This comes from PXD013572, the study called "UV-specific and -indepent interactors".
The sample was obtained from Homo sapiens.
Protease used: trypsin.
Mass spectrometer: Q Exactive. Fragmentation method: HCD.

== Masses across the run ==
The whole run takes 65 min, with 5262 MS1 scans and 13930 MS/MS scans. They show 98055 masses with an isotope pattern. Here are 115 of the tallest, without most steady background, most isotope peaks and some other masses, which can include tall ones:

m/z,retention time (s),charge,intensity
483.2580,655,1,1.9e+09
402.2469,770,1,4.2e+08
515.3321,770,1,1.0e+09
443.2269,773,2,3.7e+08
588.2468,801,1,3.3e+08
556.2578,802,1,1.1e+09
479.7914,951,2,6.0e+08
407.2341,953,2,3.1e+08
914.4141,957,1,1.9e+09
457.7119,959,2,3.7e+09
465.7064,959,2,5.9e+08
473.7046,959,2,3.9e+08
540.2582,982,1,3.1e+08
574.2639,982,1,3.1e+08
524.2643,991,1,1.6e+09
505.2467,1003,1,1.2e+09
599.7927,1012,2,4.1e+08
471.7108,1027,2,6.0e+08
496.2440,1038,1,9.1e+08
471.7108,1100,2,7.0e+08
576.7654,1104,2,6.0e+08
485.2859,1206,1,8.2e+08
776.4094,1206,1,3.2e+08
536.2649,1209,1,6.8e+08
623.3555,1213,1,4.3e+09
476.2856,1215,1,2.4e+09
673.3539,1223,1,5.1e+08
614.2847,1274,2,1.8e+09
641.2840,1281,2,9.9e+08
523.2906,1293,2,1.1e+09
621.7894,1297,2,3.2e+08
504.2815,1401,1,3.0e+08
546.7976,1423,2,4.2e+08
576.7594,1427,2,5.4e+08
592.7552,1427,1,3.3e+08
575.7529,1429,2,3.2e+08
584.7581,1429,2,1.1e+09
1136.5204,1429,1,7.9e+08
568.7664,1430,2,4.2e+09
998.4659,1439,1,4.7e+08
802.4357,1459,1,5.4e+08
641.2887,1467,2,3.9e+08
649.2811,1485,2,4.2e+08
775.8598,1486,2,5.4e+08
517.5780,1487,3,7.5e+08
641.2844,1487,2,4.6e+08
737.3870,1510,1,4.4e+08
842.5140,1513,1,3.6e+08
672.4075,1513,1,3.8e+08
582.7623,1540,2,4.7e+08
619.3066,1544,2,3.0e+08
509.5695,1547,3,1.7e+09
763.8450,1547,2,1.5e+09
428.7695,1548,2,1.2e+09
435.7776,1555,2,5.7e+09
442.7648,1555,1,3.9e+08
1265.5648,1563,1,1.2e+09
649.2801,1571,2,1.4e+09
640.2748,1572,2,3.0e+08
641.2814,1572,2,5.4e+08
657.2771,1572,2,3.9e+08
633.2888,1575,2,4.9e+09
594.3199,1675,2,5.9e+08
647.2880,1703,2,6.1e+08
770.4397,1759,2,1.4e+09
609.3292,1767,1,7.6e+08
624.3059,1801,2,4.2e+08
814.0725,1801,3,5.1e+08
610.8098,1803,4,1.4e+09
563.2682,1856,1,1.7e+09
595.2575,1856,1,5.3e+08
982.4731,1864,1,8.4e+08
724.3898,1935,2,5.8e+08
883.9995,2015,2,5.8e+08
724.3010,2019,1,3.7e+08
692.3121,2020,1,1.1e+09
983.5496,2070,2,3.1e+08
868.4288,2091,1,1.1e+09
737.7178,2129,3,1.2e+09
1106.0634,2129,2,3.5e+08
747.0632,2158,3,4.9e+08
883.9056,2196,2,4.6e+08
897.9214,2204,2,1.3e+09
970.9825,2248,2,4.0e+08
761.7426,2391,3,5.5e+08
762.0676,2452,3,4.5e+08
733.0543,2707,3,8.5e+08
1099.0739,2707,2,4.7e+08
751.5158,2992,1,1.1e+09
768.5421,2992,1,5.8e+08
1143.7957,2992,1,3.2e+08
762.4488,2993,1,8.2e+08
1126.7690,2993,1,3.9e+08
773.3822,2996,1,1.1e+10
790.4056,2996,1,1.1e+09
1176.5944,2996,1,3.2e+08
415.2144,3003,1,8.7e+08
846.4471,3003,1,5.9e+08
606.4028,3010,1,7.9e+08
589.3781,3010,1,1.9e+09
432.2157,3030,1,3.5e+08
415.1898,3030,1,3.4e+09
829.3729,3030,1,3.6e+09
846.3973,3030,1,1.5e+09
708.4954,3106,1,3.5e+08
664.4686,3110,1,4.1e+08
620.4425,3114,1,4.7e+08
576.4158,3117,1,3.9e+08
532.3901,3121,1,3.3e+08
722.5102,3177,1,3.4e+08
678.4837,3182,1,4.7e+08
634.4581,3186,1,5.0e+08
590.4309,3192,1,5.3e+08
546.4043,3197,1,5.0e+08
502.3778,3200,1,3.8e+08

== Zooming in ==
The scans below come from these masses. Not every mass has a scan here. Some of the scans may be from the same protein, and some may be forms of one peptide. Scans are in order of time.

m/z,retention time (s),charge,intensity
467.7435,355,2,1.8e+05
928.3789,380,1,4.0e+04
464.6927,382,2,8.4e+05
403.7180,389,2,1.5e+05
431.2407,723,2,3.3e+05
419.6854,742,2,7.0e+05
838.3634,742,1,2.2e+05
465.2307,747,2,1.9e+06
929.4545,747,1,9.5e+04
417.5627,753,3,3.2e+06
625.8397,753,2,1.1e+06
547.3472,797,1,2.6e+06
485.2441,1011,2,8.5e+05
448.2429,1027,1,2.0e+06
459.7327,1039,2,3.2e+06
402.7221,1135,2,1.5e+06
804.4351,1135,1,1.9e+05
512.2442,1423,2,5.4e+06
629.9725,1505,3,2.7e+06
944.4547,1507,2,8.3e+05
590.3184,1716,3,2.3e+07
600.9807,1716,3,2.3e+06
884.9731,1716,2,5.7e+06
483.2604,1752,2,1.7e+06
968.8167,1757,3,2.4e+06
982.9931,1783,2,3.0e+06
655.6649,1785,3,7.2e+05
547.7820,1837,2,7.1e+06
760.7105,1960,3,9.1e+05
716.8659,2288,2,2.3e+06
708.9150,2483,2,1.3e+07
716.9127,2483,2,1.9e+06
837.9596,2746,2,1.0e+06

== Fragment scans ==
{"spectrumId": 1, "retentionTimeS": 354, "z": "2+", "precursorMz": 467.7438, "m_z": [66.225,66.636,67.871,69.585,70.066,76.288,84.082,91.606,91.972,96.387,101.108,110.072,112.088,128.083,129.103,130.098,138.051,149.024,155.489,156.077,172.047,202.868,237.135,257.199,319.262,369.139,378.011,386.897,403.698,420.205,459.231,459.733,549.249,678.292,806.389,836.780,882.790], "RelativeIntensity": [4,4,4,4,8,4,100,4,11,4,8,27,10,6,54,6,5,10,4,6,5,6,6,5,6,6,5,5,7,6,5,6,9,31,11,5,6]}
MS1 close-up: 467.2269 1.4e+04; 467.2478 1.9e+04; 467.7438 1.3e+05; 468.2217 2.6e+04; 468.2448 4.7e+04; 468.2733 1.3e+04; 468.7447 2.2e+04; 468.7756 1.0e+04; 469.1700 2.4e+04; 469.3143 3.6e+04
Assigned peaks: 420.205 y3, 549.249 y4, 678.292 y5, 806.389 y6, 403.698 y6++, 257.199 b2, 101.108 a1, 459.231 parent-NH3++, 84.082 immonium K-NH3, 112.088 immonium R-NH3
Ranked matches:
1. KKEEMNR: 98%

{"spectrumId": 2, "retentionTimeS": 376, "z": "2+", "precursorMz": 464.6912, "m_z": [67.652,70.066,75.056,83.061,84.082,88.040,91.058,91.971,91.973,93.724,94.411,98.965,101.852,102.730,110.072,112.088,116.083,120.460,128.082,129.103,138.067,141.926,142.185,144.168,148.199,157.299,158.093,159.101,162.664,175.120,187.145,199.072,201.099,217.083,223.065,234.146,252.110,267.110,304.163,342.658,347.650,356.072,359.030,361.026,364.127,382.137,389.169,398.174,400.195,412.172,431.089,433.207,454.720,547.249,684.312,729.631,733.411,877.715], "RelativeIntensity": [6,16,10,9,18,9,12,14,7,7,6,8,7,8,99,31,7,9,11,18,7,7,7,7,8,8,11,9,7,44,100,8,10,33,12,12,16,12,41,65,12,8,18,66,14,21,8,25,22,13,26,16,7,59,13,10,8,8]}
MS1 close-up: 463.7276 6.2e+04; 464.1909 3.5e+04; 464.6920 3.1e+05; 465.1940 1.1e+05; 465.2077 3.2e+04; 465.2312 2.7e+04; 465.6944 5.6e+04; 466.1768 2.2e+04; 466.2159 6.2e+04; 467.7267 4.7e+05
Assigned peaks: 175.120 y1, 304.163 y2, 433.207 y3, 547.249 y4, 684.312 y5, 342.658 y5++, 382.137 b3, 158.093 y1-NH3, 398.174 y6-H2O++, 364.127 b3-H2O, 88.040 a1, 217.083 a2, 252.110 int. HN, 267.110 int. EH, 110.072 immonium H, 112.088 immonium R-NH3
Ranked matches:
1. DEHNEER: 90%

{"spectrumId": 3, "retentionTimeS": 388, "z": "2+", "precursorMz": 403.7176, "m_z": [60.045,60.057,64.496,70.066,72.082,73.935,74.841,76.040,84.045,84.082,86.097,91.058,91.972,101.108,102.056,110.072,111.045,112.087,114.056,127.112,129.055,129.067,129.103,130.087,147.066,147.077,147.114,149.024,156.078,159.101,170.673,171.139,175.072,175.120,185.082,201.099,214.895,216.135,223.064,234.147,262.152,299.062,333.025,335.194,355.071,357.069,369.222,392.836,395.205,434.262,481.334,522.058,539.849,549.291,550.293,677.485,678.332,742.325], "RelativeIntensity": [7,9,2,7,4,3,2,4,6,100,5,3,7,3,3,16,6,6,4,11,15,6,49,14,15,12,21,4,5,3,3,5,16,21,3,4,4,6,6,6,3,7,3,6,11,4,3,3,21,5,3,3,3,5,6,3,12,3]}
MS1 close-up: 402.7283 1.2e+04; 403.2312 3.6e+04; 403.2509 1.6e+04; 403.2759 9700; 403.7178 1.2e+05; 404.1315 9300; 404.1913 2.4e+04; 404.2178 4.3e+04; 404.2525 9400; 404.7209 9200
Assigned peaks: 147.114 y1, 234.147 y2, 335.194 y3, 434.262 y4, 549.291 y5, 678.332 y6, 129.103 y1-H2O, 130.087 y1-NH3, 216.135 y2-H2O, 101.108 a1, 395.205 parent-NH3++, 60.045 immonium S, 72.082 immonium V, 84.045 immonium E-H2O, 84.082 immonium K-NH3, 102.056 immonium E
Ranked matches:
1. KEDVTSK: 99%

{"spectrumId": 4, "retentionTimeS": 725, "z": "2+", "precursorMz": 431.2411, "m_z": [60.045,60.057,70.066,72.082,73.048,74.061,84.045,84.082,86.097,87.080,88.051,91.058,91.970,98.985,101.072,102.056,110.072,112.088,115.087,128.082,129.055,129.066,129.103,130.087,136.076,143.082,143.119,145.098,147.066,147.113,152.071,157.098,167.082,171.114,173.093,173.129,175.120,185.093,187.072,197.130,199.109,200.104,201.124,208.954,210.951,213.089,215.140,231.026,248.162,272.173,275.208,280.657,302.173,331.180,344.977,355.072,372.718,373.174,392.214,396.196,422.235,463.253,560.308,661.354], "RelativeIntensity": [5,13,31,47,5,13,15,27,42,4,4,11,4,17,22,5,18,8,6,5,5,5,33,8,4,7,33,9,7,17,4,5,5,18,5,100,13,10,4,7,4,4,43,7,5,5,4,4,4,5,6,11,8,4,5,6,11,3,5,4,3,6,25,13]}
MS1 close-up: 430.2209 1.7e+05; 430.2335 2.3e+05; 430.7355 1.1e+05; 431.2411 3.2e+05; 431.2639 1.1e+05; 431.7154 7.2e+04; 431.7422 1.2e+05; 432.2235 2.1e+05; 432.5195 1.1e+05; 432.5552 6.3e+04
Assigned peaks: 147.113 y1, 392.214 y4, 463.253 y5, 560.308 y6, 280.657 y6++, 661.354 y7, 331.180 y7++, 201.124 b2, 302.173 b3, 129.103 y1-H2O, 130.087 y1-NH3, 74.061 a1, 173.129 a2, 422.235 parent-H2O++, 171.114 int. TP-CO, 199.109 int. TP, 60.045 immonium S, 70.066 immonium P, 72.082 immonium V, 84.082 immonium K-NH3
Ranked matches:
1. TVTPASSAK: 99%

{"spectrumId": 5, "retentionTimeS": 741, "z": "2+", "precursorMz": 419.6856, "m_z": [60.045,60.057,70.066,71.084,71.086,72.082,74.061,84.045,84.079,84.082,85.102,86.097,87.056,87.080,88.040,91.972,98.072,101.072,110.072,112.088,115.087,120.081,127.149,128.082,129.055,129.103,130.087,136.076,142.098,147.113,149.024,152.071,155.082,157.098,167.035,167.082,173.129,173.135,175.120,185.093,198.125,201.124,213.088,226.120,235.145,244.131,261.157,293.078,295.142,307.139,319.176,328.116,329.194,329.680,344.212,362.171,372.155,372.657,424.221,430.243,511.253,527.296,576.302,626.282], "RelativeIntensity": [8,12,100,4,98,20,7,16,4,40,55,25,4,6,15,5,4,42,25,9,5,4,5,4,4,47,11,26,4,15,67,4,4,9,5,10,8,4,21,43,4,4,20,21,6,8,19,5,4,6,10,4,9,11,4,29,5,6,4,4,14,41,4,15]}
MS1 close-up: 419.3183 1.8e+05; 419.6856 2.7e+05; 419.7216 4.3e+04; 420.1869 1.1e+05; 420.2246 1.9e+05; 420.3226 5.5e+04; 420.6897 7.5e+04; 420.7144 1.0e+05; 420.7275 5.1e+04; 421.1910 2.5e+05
Assigned peaks: 147.113 y1, 261.157 y2, 424.221 y3, 511.253 y4, 626.282 y5, 362.171 y6++, 213.088 b2, 328.116 b3, 129.103 y1-H2O, 130.087 y1-NH3, 244.131 y2-NH3, 88.040 a1, 185.093 a2, 60.045 immonium S, 70.066 immonium P, 84.082 immonium K-NH3, 87.056 immonium N, 136.076 immonium Y
Ranked matches:
1. DPDSYNK: 99%

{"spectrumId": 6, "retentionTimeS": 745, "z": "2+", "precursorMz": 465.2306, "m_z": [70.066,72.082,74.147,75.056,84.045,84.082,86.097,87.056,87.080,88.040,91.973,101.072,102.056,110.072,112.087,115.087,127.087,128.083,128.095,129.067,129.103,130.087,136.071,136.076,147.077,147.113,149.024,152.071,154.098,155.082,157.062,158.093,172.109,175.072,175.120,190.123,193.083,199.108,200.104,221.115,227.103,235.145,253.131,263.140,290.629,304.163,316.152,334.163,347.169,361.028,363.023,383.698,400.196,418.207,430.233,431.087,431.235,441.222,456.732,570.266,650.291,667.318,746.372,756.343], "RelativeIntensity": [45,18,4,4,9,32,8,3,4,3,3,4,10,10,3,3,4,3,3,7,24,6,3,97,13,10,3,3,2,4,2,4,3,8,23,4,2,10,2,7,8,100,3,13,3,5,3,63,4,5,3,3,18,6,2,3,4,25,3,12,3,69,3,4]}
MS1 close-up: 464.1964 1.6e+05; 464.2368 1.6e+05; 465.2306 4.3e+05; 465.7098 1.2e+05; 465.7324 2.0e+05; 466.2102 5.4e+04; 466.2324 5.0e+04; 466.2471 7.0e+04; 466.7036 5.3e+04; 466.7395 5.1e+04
Assigned peaks: 175.120 y1, 304.163 y2, 441.222 y3, 570.266 y4, 667.318 y5, 334.163 y5++, 383.698 y6++, 263.140 b2, 158.093 y1-NH3, 650.291 y5-NH3, 235.145 a2, 199.108 int. PE-CO, 227.103 int. PE, 70.066 immonium P, 72.082 immonium V, 84.045 immonium E-H2O, 102.056 immonium E, 110.072 immonium H, 112.087 immonium R-NH3, 136.076 immonium Y
Ranked matches:
1. YVPEHER: 98%

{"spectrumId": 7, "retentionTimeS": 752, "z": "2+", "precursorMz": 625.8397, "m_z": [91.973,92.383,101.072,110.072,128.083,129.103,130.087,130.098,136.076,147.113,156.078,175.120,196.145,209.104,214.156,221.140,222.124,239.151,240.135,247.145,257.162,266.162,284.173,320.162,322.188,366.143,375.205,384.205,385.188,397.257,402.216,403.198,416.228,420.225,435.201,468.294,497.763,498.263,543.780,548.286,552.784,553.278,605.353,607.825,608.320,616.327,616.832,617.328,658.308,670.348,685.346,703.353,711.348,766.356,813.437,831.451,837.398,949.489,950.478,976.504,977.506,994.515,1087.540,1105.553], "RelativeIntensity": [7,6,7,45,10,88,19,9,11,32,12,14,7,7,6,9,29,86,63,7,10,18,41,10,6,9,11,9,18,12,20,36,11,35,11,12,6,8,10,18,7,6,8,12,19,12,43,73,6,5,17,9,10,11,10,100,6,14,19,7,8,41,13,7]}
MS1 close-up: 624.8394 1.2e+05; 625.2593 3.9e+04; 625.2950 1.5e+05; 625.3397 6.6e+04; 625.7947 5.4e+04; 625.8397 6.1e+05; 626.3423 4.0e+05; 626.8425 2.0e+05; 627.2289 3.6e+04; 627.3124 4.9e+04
Assigned peaks: 147.113 y1, 284.173 y2, 397.257 y3, 468.294 y4, 605.353 y5, 831.451 y7, 416.228 y7++, 994.515 y8, 497.763 y8++, 257.162 b2, 420.225 b3, 552.784 b9++, 129.103 y1-H2O, 130.087 y1-NH3, 266.162 y2-H2O, 813.437 y7-H2O, 976.504 y8-H2O, 239.151 b2-H2O, 240.135 b2-NH3, 402.216 b3-H2O, 403.198 b3-NH3, 766.356 b6-NH3, 837.398 b7-NH3, 949.489 b8-H2O, 950.478 b8-NH3, 1087.540 b9-NH3, 543.780 b9-H2O++, 101.072 a1, 616.832 parent-H2O++, 617.328 parent-NH3++, 209.104 int. HA, 322.188 int. HAI, 435.201 int. PEHA, 548.286 int. PEHAI, 685.346 int. PEHAIH, 110.072 immonium H, 136.076 immonium Y, 977.506 y8-H2O 13C
Ranked matches:
1. QKYPEHAIHK: 99%

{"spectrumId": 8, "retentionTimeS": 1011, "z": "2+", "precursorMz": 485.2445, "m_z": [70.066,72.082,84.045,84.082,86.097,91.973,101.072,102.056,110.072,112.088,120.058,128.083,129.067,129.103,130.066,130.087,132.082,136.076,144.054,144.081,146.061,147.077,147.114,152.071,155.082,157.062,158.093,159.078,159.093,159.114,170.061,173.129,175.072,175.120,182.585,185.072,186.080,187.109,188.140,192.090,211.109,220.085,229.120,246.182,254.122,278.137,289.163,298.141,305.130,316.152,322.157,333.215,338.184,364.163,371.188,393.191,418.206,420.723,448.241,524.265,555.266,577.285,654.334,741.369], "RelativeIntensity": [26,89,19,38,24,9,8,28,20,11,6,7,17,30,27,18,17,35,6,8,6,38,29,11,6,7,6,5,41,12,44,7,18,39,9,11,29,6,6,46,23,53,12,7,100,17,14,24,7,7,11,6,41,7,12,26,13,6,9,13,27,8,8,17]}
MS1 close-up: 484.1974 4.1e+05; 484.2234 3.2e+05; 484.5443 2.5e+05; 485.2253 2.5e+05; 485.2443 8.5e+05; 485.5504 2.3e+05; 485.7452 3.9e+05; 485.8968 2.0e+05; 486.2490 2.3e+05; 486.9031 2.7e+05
Assigned peaks: 175.120 y1, 289.163 y2, 418.206 y3, 555.266 y4, 278.137 y4++, 654.334 y5, 741.369 y6, 371.188 y6++, 420.723 y7++, 229.120 b2, 316.152 b3, 158.093 y1-NH3, 211.109 b2-H2O, 298.141 b3-H2O, 102.056 a1, 72.082 immonium V, 84.045 immonium E-H2O, 110.072 immonium H, 112.088 immonium R-NH3
Ranked matches:
1. [+42.0106]-SVSVHENR: 99%

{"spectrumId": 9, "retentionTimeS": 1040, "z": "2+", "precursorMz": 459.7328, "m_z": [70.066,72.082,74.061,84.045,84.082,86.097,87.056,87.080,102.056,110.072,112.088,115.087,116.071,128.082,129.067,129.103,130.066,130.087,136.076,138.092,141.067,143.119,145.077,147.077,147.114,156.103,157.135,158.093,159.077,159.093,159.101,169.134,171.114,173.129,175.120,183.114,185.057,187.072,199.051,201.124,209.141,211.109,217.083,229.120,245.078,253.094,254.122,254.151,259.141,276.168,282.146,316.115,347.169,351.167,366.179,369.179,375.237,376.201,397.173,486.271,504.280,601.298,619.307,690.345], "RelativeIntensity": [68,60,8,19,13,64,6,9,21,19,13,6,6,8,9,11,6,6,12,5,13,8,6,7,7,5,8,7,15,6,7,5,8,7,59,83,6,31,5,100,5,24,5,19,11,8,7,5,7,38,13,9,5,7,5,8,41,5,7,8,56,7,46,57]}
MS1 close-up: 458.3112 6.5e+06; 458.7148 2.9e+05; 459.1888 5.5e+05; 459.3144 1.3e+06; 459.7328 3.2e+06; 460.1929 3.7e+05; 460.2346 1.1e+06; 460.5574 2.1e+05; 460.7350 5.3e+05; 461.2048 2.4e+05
Assigned peaks: 175.120 y1, 276.168 y2, 375.237 y3, 504.280 y4, 619.307 y5, 690.345 y6, 229.120 b2, 158.093 y1-NH3, 259.141 y2-NH3, 486.271 y4-H2O, 601.298 y5-H2O, 211.109 b2-H2O, 282.146 b3-H2O, 397.173 b4-H2O, 102.056 a1, 201.124 a2, 143.119 int. VA-CO, 159.077 int. AD-CO, 171.114 int. VA, 187.072 int. AD, 217.083 int. DE-CO, 245.078 int. DE, 316.115 int. ADE, 72.082 immonium V, 74.061 immonium T, 84.045 immonium E-H2O, 112.088 immonium R-NH3
Ranked matches:
1. EVADEVTR: 99%

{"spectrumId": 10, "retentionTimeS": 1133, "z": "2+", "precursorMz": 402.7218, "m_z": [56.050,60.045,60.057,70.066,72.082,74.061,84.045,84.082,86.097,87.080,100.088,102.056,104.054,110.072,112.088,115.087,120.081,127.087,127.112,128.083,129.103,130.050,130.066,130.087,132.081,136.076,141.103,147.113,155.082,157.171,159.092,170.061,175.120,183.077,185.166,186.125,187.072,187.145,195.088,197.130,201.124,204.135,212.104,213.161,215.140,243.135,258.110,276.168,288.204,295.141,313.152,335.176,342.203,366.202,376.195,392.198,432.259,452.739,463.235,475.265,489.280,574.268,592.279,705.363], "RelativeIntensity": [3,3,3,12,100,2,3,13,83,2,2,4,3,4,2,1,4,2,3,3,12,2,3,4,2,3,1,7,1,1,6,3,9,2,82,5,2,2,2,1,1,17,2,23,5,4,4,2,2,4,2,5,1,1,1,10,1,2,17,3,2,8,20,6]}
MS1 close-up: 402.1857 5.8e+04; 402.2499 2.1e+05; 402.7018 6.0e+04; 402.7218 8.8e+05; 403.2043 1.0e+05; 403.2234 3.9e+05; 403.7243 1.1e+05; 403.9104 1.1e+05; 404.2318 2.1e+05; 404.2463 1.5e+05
Assigned peaks: 147.113 y1, 204.135 y2, 335.176 y3, 392.198 y4, 463.235 y5, 592.279 y6, 705.363 y7, 213.161 b2, 342.203 b3, 129.103 y1-H2O, 130.087 y1-NH3, 186.125 y2-H2O, 574.268 y6-H2O, 185.166 a2, 215.140 int. LE-CO, 243.135 int. LE, 258.110 int. EAG, 72.082 immonium V, 84.045 immonium E-H2O, 84.082 immonium K-NH3, 86.097 immonium L/I, 102.056 immonium E, 104.054 immonium M
Ranked matches:
1. VLEAGMGK: 99%

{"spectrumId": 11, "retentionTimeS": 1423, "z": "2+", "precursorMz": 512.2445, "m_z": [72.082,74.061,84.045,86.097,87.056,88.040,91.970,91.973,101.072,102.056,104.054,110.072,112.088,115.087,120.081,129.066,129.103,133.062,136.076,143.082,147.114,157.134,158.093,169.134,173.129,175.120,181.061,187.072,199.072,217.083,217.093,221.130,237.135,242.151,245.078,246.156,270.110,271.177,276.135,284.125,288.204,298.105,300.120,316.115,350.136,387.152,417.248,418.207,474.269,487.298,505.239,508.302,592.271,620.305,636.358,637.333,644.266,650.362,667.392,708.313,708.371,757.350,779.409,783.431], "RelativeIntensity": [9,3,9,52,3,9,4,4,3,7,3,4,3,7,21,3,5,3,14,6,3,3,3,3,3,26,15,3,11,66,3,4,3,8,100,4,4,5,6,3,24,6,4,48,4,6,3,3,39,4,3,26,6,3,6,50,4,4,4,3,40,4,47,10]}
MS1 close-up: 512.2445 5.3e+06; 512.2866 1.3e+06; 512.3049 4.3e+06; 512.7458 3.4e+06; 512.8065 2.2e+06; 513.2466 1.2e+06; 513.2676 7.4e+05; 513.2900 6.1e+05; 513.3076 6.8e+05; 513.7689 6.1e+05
Assigned peaks: 175.120 y1, 288.204 y2, 417.248 y3, 474.269 y4, 637.333 y5, 708.371 y6, 779.409 y7, 245.078 b2, 316.115 b3, 387.152 b4, 158.093 y1-NH3, 271.177 y2-NH3, 620.305 y5-NH3, 298.105 b3-H2O, 88.040 a1, 217.083 a2, 115.087 int. AA-CO, 143.082 int. AA, 187.072 int. GE, 350.136 int. YGE, 84.045 immonium E-H2O, 86.097 immonium L/I, 102.056 immonium E, 112.088 immonium R-NH3, 136.076 immonium Y
Ranked matches:
1. DEAAYGELR: 99%

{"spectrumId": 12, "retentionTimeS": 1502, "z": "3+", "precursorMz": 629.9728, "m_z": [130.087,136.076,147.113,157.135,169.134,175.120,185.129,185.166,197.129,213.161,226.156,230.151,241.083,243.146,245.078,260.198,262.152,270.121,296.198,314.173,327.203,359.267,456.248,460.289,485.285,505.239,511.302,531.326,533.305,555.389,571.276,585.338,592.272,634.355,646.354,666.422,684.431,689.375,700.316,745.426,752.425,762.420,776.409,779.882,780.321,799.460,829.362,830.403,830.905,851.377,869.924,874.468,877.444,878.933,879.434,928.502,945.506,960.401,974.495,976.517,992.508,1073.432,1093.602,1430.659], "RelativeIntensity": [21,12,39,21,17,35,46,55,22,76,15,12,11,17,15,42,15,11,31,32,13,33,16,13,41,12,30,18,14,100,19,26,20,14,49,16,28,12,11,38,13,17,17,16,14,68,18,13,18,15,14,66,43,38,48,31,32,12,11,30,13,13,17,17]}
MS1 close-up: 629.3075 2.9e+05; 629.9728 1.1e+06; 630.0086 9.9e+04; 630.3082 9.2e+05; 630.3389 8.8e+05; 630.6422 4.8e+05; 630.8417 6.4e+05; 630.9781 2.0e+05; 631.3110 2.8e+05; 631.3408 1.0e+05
Assigned peaks: 147.113 y1, 260.198 y2, 359.267 y3, 555.389 y5, 684.431 y6, 799.460 y7, 928.502 y8, 1430.659 y12, 779.882 y13++, 830.403 y14++, 878.933 y15++, 960.401 b8, 130.087 y1-NH3, 666.422 y6-H2O, 869.924 y15-H2O++, 296.198 int. PVV, 327.203 int. PTK, 456.248 int. PTKE, 571.276 int. PTKED, 700.316 int. PTKEDE, 830.905 y14++ 13C, 879.434 y15++ 13C
Ranked matches:
1. MPTKEDEEEDEPVVIK: 99%

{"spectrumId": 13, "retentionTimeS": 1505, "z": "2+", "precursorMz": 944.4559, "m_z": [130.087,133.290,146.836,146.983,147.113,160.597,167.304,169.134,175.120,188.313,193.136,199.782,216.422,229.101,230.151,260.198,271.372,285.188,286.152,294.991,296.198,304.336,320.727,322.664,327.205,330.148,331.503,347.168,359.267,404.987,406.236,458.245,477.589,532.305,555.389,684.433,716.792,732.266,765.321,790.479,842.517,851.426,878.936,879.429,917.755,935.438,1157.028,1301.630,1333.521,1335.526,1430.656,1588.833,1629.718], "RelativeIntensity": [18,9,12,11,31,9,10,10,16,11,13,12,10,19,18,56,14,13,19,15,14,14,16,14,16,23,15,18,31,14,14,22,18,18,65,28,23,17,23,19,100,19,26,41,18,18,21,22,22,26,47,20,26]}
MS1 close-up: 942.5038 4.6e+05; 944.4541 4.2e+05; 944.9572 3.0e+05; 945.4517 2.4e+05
Same neutral mass as scan 12, in a different charge state and at about the same time. Shared peaks include scan 12's y1, y2, y3, y5, y6, y12 and y15++.
Assigned peaks: 147.113 y1, 260.198 y2, 359.267 y3, 555.389 y5, 684.433 y6, 1301.630 y11, 1430.656 y12, 878.936 y15++, 229.101 b2, 330.148 b3, 458.245 b4, 1333.521 b11, 765.321 b13++, 130.087 y1-NH3, 935.438 parent-H2O++, 296.198 int. PVV, 327.205 int. PTK, 879.429 y15++ 13C
Ranked matches:
1. MPTKEDEEEDEPVVIK: 99%

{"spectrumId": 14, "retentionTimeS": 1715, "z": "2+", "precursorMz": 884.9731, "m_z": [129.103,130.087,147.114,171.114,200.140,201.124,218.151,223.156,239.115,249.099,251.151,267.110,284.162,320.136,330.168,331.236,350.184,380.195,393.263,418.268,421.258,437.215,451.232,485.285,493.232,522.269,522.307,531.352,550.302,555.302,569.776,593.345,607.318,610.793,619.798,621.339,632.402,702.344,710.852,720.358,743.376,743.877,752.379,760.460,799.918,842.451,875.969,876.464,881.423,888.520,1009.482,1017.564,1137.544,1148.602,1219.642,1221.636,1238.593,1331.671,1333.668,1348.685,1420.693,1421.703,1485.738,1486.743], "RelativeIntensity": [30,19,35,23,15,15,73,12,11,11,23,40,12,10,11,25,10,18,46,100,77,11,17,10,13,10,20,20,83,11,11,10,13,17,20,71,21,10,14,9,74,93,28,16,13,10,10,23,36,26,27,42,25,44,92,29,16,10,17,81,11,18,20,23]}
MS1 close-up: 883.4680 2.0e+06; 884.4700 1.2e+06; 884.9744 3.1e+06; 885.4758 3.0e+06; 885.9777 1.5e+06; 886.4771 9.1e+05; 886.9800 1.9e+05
Assigned peaks: 147.114 y1, 218.151 y2, 331.236 y3, 418.268 y4, 531.352 y5, 632.402 y6, 760.460 y7, 888.520 y8, 1017.564 y9, 1148.602 y10, 1219.642 y11, 1348.685 y12, 1485.738 y13, 743.376 y13++, 799.918 y14++, 171.114 b2, 421.258 b4, 550.302 b5, 621.339 b6, 752.379 b7, 881.423 b8, 1009.482 b9, 1137.544 b10, 1238.593 b11, 619.798 b11++, 129.103 y1-H2O, 130.087 y1-NH3, 200.140 y2-H2O, 201.124 y2-NH3, 610.793 b11-H2O++, 1333.668 b12-H2O, 1420.693 b13-H2O, 710.852 b13-H2O++, 393.263 a4, 522.307 a5, 593.345 a6, 875.969 parent-H2O++, 876.464 parent-NH3++, 223.156 int. IH-CO, 239.115 int. HE-CO, 249.099 int. HE-H2O, 251.151 int. IH, 267.110 int. HE, 380.195 int. IHE, 451.232 int. AIHE, 743.877 y13++ 13C, 1421.703 b13-H2O 13C, 1486.743 y13 13C
Ranked matches:
1. VAIHEAMEQQTISIAK: 99%

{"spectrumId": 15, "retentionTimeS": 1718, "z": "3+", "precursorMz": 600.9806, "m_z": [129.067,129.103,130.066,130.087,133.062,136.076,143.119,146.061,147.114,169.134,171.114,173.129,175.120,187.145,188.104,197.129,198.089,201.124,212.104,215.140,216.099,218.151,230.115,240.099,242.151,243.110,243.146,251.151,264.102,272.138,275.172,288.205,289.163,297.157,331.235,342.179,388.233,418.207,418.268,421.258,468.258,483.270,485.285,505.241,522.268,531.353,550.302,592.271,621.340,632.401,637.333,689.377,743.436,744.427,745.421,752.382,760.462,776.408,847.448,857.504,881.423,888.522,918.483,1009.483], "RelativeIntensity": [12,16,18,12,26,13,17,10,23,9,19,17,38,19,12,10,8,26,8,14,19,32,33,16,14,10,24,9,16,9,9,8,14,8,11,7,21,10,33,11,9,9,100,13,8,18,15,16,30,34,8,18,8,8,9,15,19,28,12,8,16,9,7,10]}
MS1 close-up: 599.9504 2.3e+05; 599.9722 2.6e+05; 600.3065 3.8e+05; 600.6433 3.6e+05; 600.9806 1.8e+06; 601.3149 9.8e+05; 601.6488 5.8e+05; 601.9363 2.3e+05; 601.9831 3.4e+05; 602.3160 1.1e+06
Assigned peaks: nothing assigned
Ranked matches: not identified

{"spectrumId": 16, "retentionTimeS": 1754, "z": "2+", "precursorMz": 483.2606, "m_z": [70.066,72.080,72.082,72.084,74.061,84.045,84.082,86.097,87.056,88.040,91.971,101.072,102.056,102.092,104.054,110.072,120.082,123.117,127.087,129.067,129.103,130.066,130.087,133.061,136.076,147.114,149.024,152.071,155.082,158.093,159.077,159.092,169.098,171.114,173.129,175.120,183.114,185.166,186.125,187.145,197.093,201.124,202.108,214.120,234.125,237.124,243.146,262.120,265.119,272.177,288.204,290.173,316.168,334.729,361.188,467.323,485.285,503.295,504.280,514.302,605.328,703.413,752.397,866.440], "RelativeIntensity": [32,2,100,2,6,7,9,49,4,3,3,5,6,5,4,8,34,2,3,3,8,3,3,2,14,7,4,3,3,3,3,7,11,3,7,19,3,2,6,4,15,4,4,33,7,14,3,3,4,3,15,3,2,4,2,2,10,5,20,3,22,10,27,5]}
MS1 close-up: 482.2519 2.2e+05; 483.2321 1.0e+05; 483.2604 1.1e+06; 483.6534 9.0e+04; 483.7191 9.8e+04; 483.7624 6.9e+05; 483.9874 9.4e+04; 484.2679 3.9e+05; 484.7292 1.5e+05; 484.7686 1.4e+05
Assigned peaks: 175.120 y1, 288.204 y2, 504.280 y4, 605.328 y5, 752.397 y6, 866.440 y7, 214.120 b2, 361.188 b3, 158.093 y1-NH3, 197.093 b2-NH3, 186.125 a2, 234.125 int. NF-CO, 262.120 int. NF, 72.082 immonium V, 74.061 immonium T, 84.045 immonium E-H2O, 86.097 immonium L/I, 87.056 immonium N, 102.056 immonium E, 120.082 immonium F
Ranked matches:
1. VNFTSELR: 99%

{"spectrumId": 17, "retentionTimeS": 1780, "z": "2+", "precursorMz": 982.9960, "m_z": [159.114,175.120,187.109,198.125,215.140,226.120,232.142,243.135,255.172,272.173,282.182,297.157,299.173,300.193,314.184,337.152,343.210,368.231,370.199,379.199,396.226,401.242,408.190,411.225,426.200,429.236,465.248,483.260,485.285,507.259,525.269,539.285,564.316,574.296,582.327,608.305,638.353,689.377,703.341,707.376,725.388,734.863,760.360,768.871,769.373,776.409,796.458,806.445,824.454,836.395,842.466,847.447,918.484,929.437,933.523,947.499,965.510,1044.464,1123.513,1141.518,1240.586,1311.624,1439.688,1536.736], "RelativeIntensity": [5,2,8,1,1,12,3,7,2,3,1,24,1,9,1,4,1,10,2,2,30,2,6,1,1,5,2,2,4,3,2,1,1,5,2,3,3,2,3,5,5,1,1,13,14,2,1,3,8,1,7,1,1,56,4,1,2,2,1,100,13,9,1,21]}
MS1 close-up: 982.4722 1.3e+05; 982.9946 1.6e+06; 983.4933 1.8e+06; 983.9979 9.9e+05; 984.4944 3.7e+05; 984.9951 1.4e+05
Assigned peaks: 175.120 y1, 272.173 y2, 343.210 y3, 574.296 y6, 703.341 y7, 929.437 y9, 1044.464 y10, 1141.518 y11, 1240.586 y12, 1311.624 y13, 1439.688 y14, 1536.736 y15, 768.871 y15++, 187.109 b2, 300.193 b3, 429.236 b4, 725.388 b7, 824.454 b8, 1123.513 y11-H2O, 760.360 y15-NH3++, 282.182 b3-H2O, 411.225 b4-H2O, 707.376 b7-H2O, 806.445 b8-H2O, 159.114 a2, 401.242 a4, 796.458 a8, 198.125 int. PQ-CO, 215.140 int. LE-CO, 226.120 int. PQ, 243.135 int. LE, 297.157 int. PQA, 299.173 int. QAV, 396.226 int. PQAV, 426.200 int. EPQA, 608.305 int. PQAVPD, 769.373 y15++ 13C
Ranked matches:
1. SVLEPQAVPDPEEGSSAPR: 99%

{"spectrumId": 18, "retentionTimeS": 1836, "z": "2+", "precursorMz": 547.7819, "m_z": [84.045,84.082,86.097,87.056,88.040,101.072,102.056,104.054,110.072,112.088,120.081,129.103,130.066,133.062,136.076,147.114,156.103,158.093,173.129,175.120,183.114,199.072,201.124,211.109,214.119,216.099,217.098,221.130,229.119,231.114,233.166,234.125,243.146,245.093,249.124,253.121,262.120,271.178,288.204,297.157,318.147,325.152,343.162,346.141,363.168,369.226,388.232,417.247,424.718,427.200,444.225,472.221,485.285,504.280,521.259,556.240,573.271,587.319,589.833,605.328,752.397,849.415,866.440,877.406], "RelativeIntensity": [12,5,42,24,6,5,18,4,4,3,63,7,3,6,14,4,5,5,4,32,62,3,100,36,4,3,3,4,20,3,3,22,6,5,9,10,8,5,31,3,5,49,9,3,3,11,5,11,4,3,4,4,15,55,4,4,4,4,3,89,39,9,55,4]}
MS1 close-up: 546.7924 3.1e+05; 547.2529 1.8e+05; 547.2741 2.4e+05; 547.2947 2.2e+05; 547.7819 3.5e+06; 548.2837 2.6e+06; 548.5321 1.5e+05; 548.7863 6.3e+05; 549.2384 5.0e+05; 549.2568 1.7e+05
Against scan 16, this peptide measures about 129.04 Da heavier. Recurring here: scan 16's y1, y2, y4, y5, y6 and y7. Moved by the same mass: that scan's b2 to 343.162 (b3 here).
Assigned peaks: 175.120 y1, 288.204 y2, 417.247 y3, 504.280 y4, 605.328 y5, 752.397 y6, 866.440 y7, 229.119 b2, 343.162 b3, 158.093 y1-NH3, 271.178 y2-NH3, 587.319 y5-H2O, 849.415 y7-NH3, 424.718 y7-H2O++, 211.109 b2-H2O, 325.152 b3-H2O, 472.221 b4-H2O, 573.271 b5-H2O, 102.056 a1, 201.124 a2, 214.119 int. VN, 221.130 int. FT-CO, 231.114 int. FT-H2O, 234.125 int. NF-CO, 249.124 int. FT, 262.120 int. NF, 363.168 int. NFT, 84.045 immonium E-H2O, 86.097 immonium L/I, 87.056 immonium N, 112.088 immonium R-NH3, 120.081 immonium F
Ranked matches:
1. EVNFTSELR: 99%

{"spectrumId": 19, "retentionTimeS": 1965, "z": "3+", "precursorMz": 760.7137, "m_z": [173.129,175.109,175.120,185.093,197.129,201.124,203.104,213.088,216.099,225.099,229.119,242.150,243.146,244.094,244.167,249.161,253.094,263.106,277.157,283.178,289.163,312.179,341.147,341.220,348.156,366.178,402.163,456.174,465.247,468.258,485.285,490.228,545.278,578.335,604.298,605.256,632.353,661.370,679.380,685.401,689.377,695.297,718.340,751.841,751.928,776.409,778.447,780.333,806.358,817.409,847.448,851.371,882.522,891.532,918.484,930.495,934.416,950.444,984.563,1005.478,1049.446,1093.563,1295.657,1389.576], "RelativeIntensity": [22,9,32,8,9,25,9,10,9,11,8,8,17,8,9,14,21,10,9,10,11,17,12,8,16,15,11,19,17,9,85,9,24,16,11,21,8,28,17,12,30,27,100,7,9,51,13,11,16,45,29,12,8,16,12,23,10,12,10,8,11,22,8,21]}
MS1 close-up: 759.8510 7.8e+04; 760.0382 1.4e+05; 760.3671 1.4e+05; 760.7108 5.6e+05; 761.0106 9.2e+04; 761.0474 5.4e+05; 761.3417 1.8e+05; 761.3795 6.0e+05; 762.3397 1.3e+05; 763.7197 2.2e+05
Assigned peaks: 604.298 y5, 806.358 y7, 934.416 y8, 1049.446 y9, 1389.576 y12, 695.297 y12++, 751.841 y13++, 253.094 b2, 366.178 b3, 465.247 b4, 578.335 b5, 679.380 b6, 778.447 b7, 891.532 b8, 661.370 b6-H2O, 225.099 a2, 341.147 int. PDQ, 456.174 int. PDQD
Ranked matches:
1. DHIVLTVLPDQDQSDEAQEK: 99%

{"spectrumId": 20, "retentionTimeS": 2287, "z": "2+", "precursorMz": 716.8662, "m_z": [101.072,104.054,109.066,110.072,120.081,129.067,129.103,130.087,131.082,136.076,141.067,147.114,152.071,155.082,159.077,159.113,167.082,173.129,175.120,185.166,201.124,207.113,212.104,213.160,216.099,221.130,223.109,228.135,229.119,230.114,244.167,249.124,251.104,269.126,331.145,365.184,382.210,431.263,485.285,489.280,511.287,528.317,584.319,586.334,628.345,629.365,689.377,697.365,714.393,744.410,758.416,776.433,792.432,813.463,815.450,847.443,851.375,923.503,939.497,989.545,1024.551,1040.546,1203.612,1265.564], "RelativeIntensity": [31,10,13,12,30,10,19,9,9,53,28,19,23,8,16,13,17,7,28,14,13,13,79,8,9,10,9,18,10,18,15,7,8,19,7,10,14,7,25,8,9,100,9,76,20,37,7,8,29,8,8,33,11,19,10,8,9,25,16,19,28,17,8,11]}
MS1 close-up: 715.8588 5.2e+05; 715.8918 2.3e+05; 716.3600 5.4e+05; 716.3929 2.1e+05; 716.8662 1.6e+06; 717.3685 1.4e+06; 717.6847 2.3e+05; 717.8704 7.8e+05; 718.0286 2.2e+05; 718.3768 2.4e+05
Assigned peaks: nothing assigned
Ranked matches: none found

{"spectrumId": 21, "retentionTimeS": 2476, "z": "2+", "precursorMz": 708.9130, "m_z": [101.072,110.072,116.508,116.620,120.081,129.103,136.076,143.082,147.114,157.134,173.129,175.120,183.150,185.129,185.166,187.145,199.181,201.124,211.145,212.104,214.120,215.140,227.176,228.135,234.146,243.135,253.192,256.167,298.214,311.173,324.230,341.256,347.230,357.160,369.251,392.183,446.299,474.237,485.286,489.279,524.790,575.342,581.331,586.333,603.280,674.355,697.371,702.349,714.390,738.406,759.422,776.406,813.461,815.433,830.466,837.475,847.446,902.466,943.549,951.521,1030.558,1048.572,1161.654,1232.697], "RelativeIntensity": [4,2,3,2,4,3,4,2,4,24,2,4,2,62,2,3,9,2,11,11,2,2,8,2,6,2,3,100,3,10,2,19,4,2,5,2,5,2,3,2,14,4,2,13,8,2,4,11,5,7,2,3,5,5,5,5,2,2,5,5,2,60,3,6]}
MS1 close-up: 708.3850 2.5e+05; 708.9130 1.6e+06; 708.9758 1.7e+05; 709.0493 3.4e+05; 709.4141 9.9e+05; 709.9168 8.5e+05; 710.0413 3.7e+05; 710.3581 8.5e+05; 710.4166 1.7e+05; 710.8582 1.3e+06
Assigned peaks: 147.114 y1, 234.146 y2, 347.230 y3, 446.299 y4, 575.342 y5, 738.406 y6, 837.475 y7, 951.521 y8, 1048.572 y9, 524.790 y9++, 1161.654 y10, 581.331 y10++, 1232.697 y11, 185.129 b2, 256.167 b3, 369.251 b4, 129.103 y1-H2O, 1030.558 y9-H2O, 157.134 a2, 341.256 a4, 143.082 int. AA, 173.129 int. IS-CO, 183.150 int. LP-CO, 201.124 int. IS, 211.145 int. LP, 212.104 int. PN, 214.120 int. NV, 311.173 int. PNV, 392.183 int. VYE, 474.237 int. PNVY, 603.280 int. PNVYE, 702.349 int. PNVYEV, 136.076 immonium Y
Ranked matches:
1. LAALPNVYEVISK: 99%

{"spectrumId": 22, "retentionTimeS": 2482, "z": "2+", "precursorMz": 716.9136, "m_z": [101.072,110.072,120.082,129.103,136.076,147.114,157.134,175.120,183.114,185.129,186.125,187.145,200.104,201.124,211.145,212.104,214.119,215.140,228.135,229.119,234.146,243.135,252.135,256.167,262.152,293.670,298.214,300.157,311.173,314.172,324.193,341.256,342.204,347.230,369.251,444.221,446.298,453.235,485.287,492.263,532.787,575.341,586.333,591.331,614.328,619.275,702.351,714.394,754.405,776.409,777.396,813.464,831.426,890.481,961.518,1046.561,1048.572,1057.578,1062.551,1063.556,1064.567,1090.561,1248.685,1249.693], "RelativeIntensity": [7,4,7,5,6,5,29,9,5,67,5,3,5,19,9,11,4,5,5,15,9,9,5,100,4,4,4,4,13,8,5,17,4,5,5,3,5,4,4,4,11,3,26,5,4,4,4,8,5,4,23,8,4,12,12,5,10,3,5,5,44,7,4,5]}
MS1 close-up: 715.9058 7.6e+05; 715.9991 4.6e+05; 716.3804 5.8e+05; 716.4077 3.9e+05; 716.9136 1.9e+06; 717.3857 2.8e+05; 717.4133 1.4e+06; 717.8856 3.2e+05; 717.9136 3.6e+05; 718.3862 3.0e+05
Assigned peaks: 147.114 y1, 234.146 y2, 347.230 y3, 446.298 y4, 575.341 y5, 1064.567 y9, 532.787 y9++, 1248.685 y11, 185.129 b2, 256.167 b3, 369.251 b4, 129.103 y1-H2O, 1046.561 y9-H2O, 157.134 a2, 341.256 a4, 183.114 int. IS-H2O, 186.125 int. NV-CO, 201.124 int. IS, 214.119 int. NV, 229.119 int. EV, 324.193 int. EVI-H2O, 342.204 int. EVI, 619.275 int. P[+15.9949]NVYE, 136.076 immonium Y, 1249.693 y11 13C
Ranked matches:
1. LAALP[+15.9949]NVYEVISK: 35%
2. other: 65%

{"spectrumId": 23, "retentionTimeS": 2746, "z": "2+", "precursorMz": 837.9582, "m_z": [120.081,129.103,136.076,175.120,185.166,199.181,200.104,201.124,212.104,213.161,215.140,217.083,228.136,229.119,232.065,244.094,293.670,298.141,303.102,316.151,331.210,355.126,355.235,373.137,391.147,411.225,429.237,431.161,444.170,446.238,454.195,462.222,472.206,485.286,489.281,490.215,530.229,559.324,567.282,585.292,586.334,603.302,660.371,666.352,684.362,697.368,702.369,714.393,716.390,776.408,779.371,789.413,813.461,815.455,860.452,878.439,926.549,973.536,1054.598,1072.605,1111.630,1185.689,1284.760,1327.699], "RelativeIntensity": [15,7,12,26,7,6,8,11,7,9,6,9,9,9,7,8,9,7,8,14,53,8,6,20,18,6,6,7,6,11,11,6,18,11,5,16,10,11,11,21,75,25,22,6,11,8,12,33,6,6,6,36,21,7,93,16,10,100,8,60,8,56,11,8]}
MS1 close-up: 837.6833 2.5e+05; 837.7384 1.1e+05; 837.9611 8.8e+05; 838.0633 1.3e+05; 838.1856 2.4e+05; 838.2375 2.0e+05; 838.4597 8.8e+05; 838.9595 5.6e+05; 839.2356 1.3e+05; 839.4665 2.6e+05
Assigned peaks: 175.120 y1, 331.210 y3, 446.238 y4, 559.324 y5, 660.371 y6, 789.413 y7, 860.452 y8, 973.536 y9, 1072.605 y10, 1185.689 y11, 1284.760 y12, 391.147 b4, 490.215 b5, 603.302 b6, 702.369 b7, 815.455 b8, 1054.598 y10-H2O, 244.094 b3-H2O, 373.137 b4-H2O, 472.206 b5-H2O, 585.292 b6-H2O, 684.362 b7-H2O, 462.222 a5, 185.166 int. VL-CO, 201.124 int. EV-CO, 213.161 int. VL, 215.140 int. TL, 217.083 int. SE, 229.119 int. EV, 298.141 int. SEV-H2O, 316.151 int. SEV, 429.237 int. SEVL
Ranked matches:
1. SSSEVLVLAETLDGVR: 99%

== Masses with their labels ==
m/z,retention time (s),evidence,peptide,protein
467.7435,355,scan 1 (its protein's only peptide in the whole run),KKEEMNR,DNAJC2 (rests on one peptide)
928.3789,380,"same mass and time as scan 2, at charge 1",DEHNEER,MCM5
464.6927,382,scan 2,DEHNEER,MCM5
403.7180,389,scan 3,KEDVTSK,ANLN
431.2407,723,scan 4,TVTPASSAK,DPYSL2
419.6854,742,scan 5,DPDSYNK,TEAD1
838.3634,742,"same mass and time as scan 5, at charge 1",DPDSYNK,TEAD1
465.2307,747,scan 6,YVPEHER,CENATAC
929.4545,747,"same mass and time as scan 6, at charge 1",YVPEHER,CENATAC
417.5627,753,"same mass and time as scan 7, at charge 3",QKYPEHAIHK,MCM5
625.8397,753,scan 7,QKYPEHAIHK,MCM5
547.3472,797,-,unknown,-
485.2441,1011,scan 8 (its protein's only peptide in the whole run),[+42.0106]-SVSVHENR,ENC1 (rests on one peptide)
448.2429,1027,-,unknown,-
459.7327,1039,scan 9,EVADEVTR,MCM5
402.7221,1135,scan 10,VLEAGMGK,HDAC6
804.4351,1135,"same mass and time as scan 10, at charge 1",VLEAGMGK,HDAC6
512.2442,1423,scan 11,DEAAYGELR,PSME2
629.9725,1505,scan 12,MPTKEDEEEDEPVVIK,TPX2
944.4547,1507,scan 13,MPTKEDEEEDEPVVIK,TPX2
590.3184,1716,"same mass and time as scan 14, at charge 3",VAIHEAMEQQTISIAK,MCM5
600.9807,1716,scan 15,unknown,-
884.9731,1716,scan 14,VAIHEAMEQQTISIAK,MCM5
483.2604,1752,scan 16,VNFTSELR,TPX2
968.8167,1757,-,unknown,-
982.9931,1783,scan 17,SVLEPQAVPDPEEGSSAPR,CENATAC
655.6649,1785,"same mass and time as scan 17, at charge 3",SVLEPQAVPDPEEGSSAPR,CENATAC
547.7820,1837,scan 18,EVNFTSELR,TPX2
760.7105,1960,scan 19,DHIVLTVLPDQDQSDEAQEK,RIOX2
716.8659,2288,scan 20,unknown,-
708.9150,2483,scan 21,LAALPNVYEVISK,MCM5
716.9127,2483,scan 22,LAALP[+15.9949]NVYEVISK (only a guess),"MCM5, if the peptide is right"
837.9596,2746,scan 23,SSSEVLVLAETLDGVR,HELZ2

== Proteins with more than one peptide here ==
- Scans 2, 7, 9, 14 and 21: 5 peptides of DNA replication licensing factor MCM5 (MCM5, P33992). These scans cover residues 105-112, 325-337, 456-471, 522-528 and 701-710 of its 734 residues. Scan 22 may belong here too.
- Scans 6 and 17: 2 peptides of Centrosomal AT-AC splicing factor (CENATAC, Q86UT8). These scans cover residues 56-62 and 168-186 of its 332 residues.
- Scans 12, 13, 16 and 18: 3 peptides of Targeting protein for Xklp2 (TPX2, Q9ULW0). These scans cover residues 280-288 and 497-512 of its 747 residues.